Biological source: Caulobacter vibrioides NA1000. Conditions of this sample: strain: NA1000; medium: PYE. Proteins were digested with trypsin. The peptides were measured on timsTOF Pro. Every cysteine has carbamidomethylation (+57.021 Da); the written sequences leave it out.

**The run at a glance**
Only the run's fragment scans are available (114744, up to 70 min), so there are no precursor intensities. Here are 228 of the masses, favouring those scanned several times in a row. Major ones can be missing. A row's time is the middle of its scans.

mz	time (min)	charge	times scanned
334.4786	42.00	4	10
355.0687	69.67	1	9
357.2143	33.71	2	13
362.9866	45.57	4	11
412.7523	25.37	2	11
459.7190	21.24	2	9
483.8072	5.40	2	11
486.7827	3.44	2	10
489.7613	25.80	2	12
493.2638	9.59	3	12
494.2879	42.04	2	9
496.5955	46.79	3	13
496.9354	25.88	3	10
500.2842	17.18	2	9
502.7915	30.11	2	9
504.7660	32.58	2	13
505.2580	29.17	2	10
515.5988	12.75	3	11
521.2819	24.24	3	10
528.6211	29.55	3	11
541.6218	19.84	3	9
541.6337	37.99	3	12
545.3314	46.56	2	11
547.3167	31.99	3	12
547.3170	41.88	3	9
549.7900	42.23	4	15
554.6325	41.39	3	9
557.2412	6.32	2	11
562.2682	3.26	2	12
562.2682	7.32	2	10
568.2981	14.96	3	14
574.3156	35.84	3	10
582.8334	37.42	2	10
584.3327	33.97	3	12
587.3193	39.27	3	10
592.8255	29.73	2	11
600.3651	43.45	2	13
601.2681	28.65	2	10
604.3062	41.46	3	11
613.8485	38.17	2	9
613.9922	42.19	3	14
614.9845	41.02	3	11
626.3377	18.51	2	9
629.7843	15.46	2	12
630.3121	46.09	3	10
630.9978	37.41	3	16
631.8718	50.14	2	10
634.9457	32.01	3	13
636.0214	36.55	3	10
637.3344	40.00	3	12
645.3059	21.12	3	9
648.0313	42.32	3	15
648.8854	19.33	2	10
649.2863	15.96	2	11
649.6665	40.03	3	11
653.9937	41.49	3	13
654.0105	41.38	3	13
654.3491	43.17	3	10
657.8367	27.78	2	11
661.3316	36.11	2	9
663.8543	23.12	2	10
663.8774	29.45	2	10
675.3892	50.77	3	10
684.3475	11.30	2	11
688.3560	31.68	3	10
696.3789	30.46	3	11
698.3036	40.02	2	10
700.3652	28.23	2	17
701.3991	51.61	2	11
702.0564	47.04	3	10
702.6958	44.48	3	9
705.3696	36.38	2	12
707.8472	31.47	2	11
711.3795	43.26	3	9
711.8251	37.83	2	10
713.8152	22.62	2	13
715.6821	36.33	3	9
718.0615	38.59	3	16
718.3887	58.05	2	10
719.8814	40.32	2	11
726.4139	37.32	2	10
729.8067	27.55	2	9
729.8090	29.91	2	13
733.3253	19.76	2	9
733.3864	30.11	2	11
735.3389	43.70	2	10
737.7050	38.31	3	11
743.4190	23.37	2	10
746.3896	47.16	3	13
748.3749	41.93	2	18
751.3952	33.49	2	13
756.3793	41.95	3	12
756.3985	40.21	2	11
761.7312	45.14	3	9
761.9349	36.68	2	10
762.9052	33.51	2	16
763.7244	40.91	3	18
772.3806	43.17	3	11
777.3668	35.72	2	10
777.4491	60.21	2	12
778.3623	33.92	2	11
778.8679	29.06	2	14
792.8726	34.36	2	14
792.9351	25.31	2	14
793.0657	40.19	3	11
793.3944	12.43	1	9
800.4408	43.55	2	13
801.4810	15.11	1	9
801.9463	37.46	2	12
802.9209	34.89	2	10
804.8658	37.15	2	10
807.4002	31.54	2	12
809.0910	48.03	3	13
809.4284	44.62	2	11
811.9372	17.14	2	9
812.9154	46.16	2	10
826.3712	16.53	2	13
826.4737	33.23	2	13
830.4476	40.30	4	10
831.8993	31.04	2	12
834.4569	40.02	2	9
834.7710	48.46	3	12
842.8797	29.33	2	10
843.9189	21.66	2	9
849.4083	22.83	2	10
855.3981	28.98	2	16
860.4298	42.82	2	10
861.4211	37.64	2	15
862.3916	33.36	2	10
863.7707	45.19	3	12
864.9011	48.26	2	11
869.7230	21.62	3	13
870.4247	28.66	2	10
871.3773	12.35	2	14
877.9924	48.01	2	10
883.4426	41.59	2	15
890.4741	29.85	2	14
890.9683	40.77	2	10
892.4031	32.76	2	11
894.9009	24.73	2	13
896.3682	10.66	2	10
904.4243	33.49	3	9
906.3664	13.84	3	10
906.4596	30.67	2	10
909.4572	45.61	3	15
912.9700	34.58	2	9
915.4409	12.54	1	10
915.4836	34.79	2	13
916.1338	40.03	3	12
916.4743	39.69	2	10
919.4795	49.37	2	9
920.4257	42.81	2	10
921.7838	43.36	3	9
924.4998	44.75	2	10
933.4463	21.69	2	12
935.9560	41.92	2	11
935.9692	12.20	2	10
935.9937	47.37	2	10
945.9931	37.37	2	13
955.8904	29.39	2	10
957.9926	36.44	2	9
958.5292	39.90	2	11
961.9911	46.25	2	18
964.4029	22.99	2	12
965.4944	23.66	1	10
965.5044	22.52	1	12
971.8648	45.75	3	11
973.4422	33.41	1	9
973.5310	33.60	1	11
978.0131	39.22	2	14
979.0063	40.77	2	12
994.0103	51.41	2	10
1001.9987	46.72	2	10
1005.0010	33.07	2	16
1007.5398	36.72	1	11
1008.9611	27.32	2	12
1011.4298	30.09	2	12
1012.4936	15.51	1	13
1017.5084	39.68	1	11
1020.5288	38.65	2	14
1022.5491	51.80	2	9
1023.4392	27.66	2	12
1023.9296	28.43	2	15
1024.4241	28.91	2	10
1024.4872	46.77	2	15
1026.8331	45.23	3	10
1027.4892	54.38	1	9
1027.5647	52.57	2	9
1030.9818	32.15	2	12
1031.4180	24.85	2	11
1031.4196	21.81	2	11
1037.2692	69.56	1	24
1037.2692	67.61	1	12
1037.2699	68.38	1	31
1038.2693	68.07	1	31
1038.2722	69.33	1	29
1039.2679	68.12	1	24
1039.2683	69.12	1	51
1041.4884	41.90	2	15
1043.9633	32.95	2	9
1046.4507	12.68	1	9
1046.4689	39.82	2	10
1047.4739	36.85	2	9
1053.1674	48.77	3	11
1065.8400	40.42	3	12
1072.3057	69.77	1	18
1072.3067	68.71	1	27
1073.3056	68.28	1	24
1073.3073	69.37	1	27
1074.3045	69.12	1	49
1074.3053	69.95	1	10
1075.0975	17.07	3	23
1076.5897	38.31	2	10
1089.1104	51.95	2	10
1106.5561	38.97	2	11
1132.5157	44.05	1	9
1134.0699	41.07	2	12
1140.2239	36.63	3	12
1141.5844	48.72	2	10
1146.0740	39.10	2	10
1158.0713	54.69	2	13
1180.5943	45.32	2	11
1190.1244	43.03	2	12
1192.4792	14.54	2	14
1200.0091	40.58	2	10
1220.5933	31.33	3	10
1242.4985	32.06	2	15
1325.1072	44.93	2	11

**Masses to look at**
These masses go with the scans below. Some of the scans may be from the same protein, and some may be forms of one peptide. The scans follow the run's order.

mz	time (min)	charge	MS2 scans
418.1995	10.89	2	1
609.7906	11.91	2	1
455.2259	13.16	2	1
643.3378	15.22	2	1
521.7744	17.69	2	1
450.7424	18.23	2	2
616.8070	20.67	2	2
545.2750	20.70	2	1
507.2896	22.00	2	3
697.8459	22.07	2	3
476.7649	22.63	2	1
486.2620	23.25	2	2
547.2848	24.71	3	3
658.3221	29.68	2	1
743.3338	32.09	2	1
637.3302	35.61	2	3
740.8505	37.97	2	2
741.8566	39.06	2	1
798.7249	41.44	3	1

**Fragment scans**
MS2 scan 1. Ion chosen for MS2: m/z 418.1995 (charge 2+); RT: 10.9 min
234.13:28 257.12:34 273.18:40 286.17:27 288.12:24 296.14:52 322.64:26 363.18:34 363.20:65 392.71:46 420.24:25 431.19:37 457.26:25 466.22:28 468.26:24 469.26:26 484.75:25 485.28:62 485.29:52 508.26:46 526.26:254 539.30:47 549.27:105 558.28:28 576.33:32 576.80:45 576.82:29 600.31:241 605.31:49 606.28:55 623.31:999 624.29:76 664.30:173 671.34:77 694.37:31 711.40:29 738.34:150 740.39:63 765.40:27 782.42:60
Peptide candidates:
1) PDPYSTR | 99%
From: PEP phosphonomutase related enzyme (CCNA_01980, A0A0H3CAU0)
Peak annotations: 363.20 -> y3, 508.26 -> y4-18, 526.26 -> y4, 605.31 -> y5-18, 606.28 -> y5-17, 623.31 -> y5, 738.34 -> y6

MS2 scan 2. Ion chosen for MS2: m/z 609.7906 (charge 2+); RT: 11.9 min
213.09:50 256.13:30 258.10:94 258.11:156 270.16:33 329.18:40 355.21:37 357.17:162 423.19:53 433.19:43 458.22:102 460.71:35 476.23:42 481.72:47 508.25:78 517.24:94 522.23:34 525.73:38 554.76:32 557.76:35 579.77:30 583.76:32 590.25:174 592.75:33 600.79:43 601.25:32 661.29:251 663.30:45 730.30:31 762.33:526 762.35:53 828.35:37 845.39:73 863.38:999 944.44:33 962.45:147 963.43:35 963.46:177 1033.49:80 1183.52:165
Peptide candidates: unassigned

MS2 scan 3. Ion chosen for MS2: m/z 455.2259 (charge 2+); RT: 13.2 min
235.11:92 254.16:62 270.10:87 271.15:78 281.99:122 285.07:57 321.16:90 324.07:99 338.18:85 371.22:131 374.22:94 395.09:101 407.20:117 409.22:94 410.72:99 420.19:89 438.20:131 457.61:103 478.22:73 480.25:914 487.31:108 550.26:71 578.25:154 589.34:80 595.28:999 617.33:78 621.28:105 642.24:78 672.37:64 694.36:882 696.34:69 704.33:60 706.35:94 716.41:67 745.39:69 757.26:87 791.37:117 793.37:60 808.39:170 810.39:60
Peptide candidates:
1) TNVDAAYR | 99%
From: Beta-lactamase family protein (CCNA_03294, A0A0H3CB89)
Peak annotations: 321.16 -> y2-17, 338.18 -> y2, 409.22 -> y3, 480.25 -> y4, 578.25 -> y5-17, 595.28 -> y5, 694.36 -> y6, 791.37 -> y7-17, 808.39 -> y7

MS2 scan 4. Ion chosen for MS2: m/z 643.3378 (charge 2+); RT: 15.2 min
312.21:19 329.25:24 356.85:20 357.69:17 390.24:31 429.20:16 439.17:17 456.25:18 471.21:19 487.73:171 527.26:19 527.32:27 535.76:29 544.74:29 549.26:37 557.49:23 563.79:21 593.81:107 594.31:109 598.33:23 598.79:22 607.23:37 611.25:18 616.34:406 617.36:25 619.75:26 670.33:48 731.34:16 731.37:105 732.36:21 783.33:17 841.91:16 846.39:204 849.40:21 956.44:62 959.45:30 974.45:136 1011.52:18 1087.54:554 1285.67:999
Peptide candidates:
1) VVLQDDPEKSR | 99%
From: Beta-lactamase family protein (CCNA_03294, A0A0H3CB89)
Peak annotations: 390.24 -> y3, 487.73 -> y8^2, 535.76 -> y9-17^2, 593.81 -> y10^2, 594.31 -> y10^2 13C, 598.33 -> y5-18, 616.34 -> y5, 670.33 -> b6, 731.37 -> y6, 846.39 -> y7, 956.44 -> y8-18, 974.45 -> y8, 1087.54 -> y9, 1285.67 -> prec

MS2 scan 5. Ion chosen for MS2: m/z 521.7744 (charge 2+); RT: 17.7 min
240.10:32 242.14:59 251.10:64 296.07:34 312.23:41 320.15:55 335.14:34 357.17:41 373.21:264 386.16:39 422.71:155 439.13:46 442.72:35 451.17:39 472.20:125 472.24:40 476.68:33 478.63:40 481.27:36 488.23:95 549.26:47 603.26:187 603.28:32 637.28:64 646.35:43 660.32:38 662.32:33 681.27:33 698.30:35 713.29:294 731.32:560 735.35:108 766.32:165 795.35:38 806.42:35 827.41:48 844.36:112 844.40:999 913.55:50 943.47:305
Against scan 4, this peptide measures about 243.13 Da lighter. Shifted by that mass: that scan's y5 to 373.21 (y3 here), y6 to 488.23 (y4 here), y7 to 603.26 (y5 here), y8 to 731.32 (y6 here), y9 to 844.40 (y7 here).
Peptide candidates:
1) VVLQDDPEK | 99%
From: Beta-lactamase family protein (CCNA_03294, A0A0H3CB89)
Peak annotations: 312.23 -> b3, 357.17 -> int LQD, 373.21 -> y3, 422.71 -> y7^2, 472.20 -> int LQDD, 472.24 -> y8^2, 488.23 -> y4, 603.26 -> y5, 731.32 -> y6, 844.40 -> y7, 943.47 -> y8

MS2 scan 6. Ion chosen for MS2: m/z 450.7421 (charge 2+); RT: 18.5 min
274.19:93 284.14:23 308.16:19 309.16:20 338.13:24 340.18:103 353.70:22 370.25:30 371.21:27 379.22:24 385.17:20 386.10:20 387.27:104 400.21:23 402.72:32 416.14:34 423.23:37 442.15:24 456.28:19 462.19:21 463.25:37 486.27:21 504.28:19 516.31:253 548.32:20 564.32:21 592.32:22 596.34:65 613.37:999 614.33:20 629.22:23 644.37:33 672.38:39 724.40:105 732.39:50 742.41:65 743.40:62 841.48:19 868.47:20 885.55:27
Peptide candidates:
1) SAEPEIVR | 99%
From: RimI-like acetyltransferase (CCNA_01681, A0A0H3C8J2)
Peak annotations: 274.19 -> y2, 340.18 -> int PEI, 370.25 -> y3-17, 385.17 -> b4, 387.27 -> y3, 516.31 -> y4, 596.34 -> y5-17, 613.37 -> y5, 724.40 -> y6-18, 742.41 -> y6

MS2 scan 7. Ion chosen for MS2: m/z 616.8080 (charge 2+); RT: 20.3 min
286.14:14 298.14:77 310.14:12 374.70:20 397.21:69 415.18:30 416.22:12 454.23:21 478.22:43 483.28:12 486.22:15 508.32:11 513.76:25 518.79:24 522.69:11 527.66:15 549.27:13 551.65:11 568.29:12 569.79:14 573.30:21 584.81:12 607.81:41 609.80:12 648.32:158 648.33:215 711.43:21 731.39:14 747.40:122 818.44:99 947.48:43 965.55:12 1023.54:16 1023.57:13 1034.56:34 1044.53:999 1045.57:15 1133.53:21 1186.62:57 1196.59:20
Peptide candidates:
1) STPEAVGLSSER | 99%
From: Beta-lactamase family protein (CCNA_03294, A0A0H3CB89)
Peak annotations: 286.14 -> b3, 298.14 -> int PEA, 397.21 -> int PEAV, 415.18 -> b4, 454.23 -> int PEAVG, 478.22 -> y4, 486.22 -> b5, 513.76 -> y10-18^2, 573.30 -> y11^2, 607.81 -> prec-18^2, 648.33 -> y6, 747.40 -> y7, 818.44 -> y8, 947.48 -> y9, 1044.53 -> y10

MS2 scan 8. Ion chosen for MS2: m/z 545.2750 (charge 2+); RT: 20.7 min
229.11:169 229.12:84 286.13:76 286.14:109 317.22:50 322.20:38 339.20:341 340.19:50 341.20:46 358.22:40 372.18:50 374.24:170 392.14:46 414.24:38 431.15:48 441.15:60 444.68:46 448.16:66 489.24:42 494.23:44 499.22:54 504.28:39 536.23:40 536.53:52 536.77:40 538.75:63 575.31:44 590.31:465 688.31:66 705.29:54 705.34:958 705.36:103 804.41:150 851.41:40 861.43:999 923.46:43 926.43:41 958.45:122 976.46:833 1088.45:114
Peptide candidates:
1) LDGVDSEGGLK | 99%
From: Beta-lactamase family protein (CCNA_03294, A0A0H3CB89)
Peak annotations: 229.12 -> b2, 286.14 -> b3, 317.22 -> y3, 374.24 -> y4, 536.77 -> prec-17^2, 590.31 -> y6, 688.31 -> y7-17, 705.34 -> y7, 804.41 -> y8, 861.43 -> y9, 958.45 -> y10-18, 976.46 -> y10

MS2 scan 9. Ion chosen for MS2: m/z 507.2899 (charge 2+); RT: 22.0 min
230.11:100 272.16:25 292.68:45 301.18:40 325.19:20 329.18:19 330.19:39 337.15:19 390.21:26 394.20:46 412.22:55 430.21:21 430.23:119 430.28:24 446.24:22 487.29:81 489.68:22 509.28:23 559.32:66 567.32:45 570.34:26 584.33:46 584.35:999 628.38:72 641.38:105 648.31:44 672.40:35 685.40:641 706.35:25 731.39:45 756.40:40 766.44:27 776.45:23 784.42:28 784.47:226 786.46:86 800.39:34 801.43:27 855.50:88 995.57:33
Peptide candidates:
1) SAAVTPGALAR | 99%
From: RimI-like acetyltransferase (CCNA_01681, A0A0H3C8J2)
Peak annotations: 230.11 -> b3, 272.16 -> int AVT, 292.68 -> y6^2, 301.18 -> a4, 329.18 -> b4, 412.22 -> b5-18, 430.23 -> b5, 430.28 -> y4, 487.29 -> y5, 567.32 -> y6-17, 584.35 -> y6, 685.40 -> y7, 784.47 -> y8, 855.50 -> y9

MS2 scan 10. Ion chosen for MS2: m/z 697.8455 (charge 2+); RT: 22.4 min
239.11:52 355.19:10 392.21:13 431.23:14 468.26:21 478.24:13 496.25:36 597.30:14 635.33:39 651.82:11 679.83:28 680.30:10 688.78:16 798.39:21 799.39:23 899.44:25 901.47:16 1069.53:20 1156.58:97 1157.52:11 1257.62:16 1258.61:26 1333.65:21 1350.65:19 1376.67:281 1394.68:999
Peptide candidates:
1) HTSGLTYGFQQR | 99%
From: Beta-lactamase family protein (CCNA_03294, A0A0H3CB89)
Peak annotations: 239.11 -> b2, 468.26 -> a5, 478.24 -> b5-18, 496.25 -> b5, 597.30 -> b6, 635.33 -> y5, 798.39 -> y6, 899.44 -> y7, 1069.53 -> y9, 1156.58 -> y10, 1257.62 -> y11, 1394.68 -> prec

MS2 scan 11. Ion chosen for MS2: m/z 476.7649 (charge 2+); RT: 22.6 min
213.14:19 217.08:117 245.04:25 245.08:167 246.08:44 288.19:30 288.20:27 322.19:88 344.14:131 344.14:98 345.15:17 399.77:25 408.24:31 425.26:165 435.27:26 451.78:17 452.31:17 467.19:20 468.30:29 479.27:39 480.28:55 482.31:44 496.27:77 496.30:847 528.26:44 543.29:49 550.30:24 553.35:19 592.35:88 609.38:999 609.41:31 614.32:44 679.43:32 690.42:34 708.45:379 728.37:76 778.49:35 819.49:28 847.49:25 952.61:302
Peptide candidates:
1) DEVIAHLR | 99%
From: PEP phosphonomutase related enzyme (CCNA_01980, A0A0H3CAU0)
Peak annotations: 217.08 -> a2, 245.08 -> b2, 288.20 -> y2, 322.19 -> int IAH, 344.14 -> b3, 408.24 -> y3-17, 425.26 -> y3, 435.27 -> int IAHL, 479.27 -> y4-17, 496.30 -> y4, 528.26 -> b5, 592.35 -> y5-17, 609.38 -> y5, 708.45 -> y6, 819.49 -> y7-18

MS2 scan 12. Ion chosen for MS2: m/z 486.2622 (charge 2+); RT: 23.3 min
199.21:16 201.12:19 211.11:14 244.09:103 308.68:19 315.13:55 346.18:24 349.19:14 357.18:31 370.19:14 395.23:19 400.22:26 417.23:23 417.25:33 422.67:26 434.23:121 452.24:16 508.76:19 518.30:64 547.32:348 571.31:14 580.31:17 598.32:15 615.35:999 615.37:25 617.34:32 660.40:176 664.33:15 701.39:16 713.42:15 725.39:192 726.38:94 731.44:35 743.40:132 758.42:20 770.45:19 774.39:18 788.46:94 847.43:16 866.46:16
Peptide candidates:
1) DLQPTLER | 99%
From: PEP phosphonomutase related enzyme (CCNA_01980, A0A0H3CAU0)
Peak annotations: 201.12 -> a2, 211.11 -> b2-18, 357.18 -> b3, 400.22 -> y3-17, 417.25 -> y3, 518.30 -> y4, 598.32 -> y5-17, 615.35 -> y5, 725.39 -> y6-18, 726.38 -> y6-17, 743.40 -> y6

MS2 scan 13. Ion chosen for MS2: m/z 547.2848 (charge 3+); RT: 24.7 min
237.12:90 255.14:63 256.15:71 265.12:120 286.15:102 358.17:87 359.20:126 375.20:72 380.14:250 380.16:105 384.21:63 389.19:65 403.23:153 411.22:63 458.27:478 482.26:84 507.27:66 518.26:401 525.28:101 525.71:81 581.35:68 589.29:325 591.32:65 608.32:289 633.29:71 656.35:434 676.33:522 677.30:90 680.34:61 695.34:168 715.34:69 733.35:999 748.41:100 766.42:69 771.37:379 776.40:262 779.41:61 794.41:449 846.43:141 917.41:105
Peptide candidates:
1) GQLAHTSVLGSADVER | 99%
From: Beta-lactamase family protein (CCNA_03294, A0A0H3CB89)
Peak annotations: 286.15 -> y2-18, 358.17 -> y7-18^2, 389.19 -> b8-17^2, 403.23 -> y3, 507.27 -> b5, 518.26 -> y4, 589.29 -> y5, 608.32 -> b6, 676.33 -> y6, 695.34 -> b7, 715.34 -> y7-18, 733.35 -> y7, 766.42 -> a8, 776.40 -> b8-18, 794.41 -> b8, 846.43 -> y8

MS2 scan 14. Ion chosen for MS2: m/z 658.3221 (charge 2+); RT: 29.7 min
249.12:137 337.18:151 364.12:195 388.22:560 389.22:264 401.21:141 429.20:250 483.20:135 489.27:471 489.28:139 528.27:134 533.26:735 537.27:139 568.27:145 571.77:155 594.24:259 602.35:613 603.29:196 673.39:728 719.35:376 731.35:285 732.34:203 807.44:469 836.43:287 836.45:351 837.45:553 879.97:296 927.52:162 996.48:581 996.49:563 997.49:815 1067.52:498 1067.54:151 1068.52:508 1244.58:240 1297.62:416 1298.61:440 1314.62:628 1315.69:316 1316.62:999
Peptide candidates:
1) FTACYALTPSGK | 99%
From: Beta-lactamase family protein (CCNA_03294, A0A0H3CB89)
Peak annotations: 249.12 -> b2, 388.22 -> y4, 489.27 -> y5, 602.35 -> y6, 673.39 -> y7, 836.45 -> y8, 996.48 -> y9, 1067.52 -> y10, 1068.52 -> y10 13C

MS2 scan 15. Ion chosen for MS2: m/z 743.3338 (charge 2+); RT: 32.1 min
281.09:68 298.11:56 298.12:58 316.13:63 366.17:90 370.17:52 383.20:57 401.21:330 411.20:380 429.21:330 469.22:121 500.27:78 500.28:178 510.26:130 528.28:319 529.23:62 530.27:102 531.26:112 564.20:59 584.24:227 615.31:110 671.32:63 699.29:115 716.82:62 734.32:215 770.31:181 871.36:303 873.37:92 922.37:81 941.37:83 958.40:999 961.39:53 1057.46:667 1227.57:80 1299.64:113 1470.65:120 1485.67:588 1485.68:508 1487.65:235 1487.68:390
Peptide candidates:
1) SGGGGLVSTADDYMR | 99%
From: Beta-lactamase family protein (CCNA_03294, A0A0H3CB89)
Peak annotations: 298.12 -> b5-18, 316.13 -> b5, 401.21 -> a6, 411.20 -> b6-18, 429.21 -> b6, 469.22 -> y3, 500.28 -> a7, 510.26 -> b7-18, 528.28 -> b7, 529.23 -> y9^2, 584.24 -> y4, 615.31 -> b8, 671.32 -> y13^2, 734.32 -> prec-18^2, 770.31 -> y6, 871.36 -> y7, 941.37 -> y8-17, 958.40 -> y8, 1057.46 -> y9, 1227.57 -> y11, 1485.67 -> prec

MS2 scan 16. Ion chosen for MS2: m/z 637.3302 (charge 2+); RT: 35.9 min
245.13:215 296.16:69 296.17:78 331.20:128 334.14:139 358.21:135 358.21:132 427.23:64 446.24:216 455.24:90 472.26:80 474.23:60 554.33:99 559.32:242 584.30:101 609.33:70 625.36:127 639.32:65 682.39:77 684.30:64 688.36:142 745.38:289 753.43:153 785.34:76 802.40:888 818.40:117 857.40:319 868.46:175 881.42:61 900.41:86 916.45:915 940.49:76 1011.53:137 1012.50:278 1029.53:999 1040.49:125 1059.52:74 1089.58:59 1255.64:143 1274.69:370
Peptide candidates:
1) MLLNGGELDGVR | 99%
From: Beta-lactamase family protein (CCNA_03294, A0A0H3CB89)
Peak annotations: 245.13 -> b2, 331.20 -> y3, 358.21 -> b3, 446.24 -> y4, 455.24 -> b4-17, 472.26 -> b4, 559.32 -> y5, 688.36 -> y6, 745.38 -> y7, 802.40 -> y8, 916.45 -> y9, 1011.53 -> y10-18, 1012.50 -> y10-17, 1029.53 -> y10

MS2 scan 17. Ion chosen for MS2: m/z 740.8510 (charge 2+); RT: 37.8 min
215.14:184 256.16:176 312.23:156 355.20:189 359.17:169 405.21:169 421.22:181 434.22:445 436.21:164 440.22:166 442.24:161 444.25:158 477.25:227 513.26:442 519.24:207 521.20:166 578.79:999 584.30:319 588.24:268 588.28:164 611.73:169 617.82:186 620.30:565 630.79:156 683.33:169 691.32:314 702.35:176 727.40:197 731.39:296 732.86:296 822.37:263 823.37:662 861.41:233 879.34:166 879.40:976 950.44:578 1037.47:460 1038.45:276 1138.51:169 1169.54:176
Peptide candidates:
1) ALASTSAGMAWAMGR | 99%
From: PEP phosphonomutase related enzyme (CCNA_01980, A0A0H3CAU0)
Peak annotations: 256.16 -> b3, 434.22 -> y4, 444.25 -> b5, 513.26 -> b6-18, 519.24 -> y10^2, 584.30 -> b7-18, 620.30 -> y5, 691.32 -> y6, 822.37 -> y7, 861.41 -> b10, 879.40 -> y8, 950.44 -> y9, 1037.47 -> y10, 1138.51 -> y11

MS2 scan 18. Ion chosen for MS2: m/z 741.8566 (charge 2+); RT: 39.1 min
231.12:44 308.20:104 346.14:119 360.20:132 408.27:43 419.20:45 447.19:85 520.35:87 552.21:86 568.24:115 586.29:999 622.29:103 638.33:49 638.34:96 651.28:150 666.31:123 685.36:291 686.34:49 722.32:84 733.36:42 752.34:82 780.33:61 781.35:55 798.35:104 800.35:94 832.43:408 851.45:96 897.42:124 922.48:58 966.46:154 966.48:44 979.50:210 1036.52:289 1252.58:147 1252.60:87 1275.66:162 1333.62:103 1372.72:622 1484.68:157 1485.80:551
Peptide candidates:
1) MVDTGFFVPEGQR | 99%
From: Beta-lactamase family protein (CCNA_03294, A0A0H3CB89)
Peak annotations: 231.12 -> b2, 346.14 -> b3, 360.20 -> y3, 419.20 -> a4, 447.19 -> b4, 586.29 -> y5, 651.28 -> b6, 685.36 -> y6, 780.33 -> b7-18, 798.35 -> b7, 832.43 -> y7, 897.42 -> b8, 979.50 -> y8, 1036.52 -> y9, 1252.60 -> y11

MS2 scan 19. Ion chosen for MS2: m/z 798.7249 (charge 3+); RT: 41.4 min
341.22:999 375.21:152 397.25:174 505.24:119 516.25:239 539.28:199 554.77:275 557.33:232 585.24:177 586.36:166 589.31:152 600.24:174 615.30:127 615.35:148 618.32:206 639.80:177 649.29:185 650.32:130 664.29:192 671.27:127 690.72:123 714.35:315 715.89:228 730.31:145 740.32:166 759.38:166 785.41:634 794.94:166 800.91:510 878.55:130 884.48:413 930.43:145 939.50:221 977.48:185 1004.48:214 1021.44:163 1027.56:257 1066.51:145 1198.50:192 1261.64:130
Peptide candidates:
1) LGAYAAAGADCLYAPAVSDPAEIK | 60%
2) something unlisted | 40%
From: PEP phosphonomutase related enzyme (CCNA_01980, A0A0H3CAU0), if the peptide is right
Peak annotations: 557.33 -> y5, 618.32 -> b7, 759.38 -> y7, 1021.44 -> b11

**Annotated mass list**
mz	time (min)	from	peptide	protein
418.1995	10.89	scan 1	PDPYSTR	PEP phosphonomutase related enzyme (A0A0H3CAU0)
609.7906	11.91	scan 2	no label	-
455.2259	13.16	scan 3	TNVDAAYR	Beta-lactamase family protein (A0A0H3CB89)
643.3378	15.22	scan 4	VVLQDDPEKSR	Beta-lactamase family protein (A0A0H3CB89)
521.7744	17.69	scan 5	VVLQDDPEK	Beta-lactamase family protein (A0A0H3CB89)
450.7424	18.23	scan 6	SAEPEIVR	RimI-like acetyltransferase (A0A0H3C8J2)
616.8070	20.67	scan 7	STPEAVGLSSER	Beta-lactamase family protein (A0A0H3CB89)
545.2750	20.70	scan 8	LDGVDSEGGLK	Beta-lactamase family protein (A0A0H3CB89)
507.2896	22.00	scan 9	SAAVTPGALAR	RimI-like acetyltransferase (A0A0H3C8J2)
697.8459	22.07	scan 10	HTSGLTYGFQQR	Beta-lactamase family protein (A0A0H3CB89)
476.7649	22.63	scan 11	DEVIAHLR	PEP phosphonomutase related enzyme (A0A0H3CAU0)
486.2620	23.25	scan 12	DLQPTLER	PEP phosphonomutase related enzyme (A0A0H3CAU0)
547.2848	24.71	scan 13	GQLAHTSVLGSADVER	Beta-lactamase family protein (A0A0H3CB89)
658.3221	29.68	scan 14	FTACYALTPSGK	Beta-lactamase family protein (A0A0H3CB89)
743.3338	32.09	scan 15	SGGGGLVSTADDYMR	Beta-lactamase family protein (A0A0H3CB89)
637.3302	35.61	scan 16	MLLNGGELDGVR	Beta-lactamase family protein (A0A0H3CB89)
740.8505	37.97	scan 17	ALASTSAGMAWAMGR	PEP phosphonomutase related enzyme (A0A0H3CAU0)
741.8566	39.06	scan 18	MVDTGFFVPEGQR	Beta-lactamase family protein (A0A0H3CB89)
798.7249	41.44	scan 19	LGAYAAAGADCLYAPAVSDPAEIK (uncertain)	PEP phosphonomutase related enzyme (A0A0H3CAU0), if the peptide is right

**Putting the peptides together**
- Scans 1, 11, 12 and 17: 4 peptides of PEP phosphonomutase related enzyme (CCNA_01980, A0A0H3CAU0). These scans cover residues 2-8, 42-56, 64-71 and 160-167 of its 255 residues. Scan 19 may belong here too.
- Scans 3, 4, 5, 7, 8, 10, 13, 14, 15, 16 and 18: 11 peptides of Beta-lactamase family protein (CCNA_03294, A0A0H3CB89). These scans cover residues 2-13, 42-57, 134-153, 157-167, 221-233, 236-258, 267-281 and 285-296 of its 408 residues.
- Scans 6 and 9: 2 peptides of RimI-like acetyltransferase (CCNA_01681, A0A0H3C8J2). These scans cover residues 22-32 and 109-116 of its 168 residues.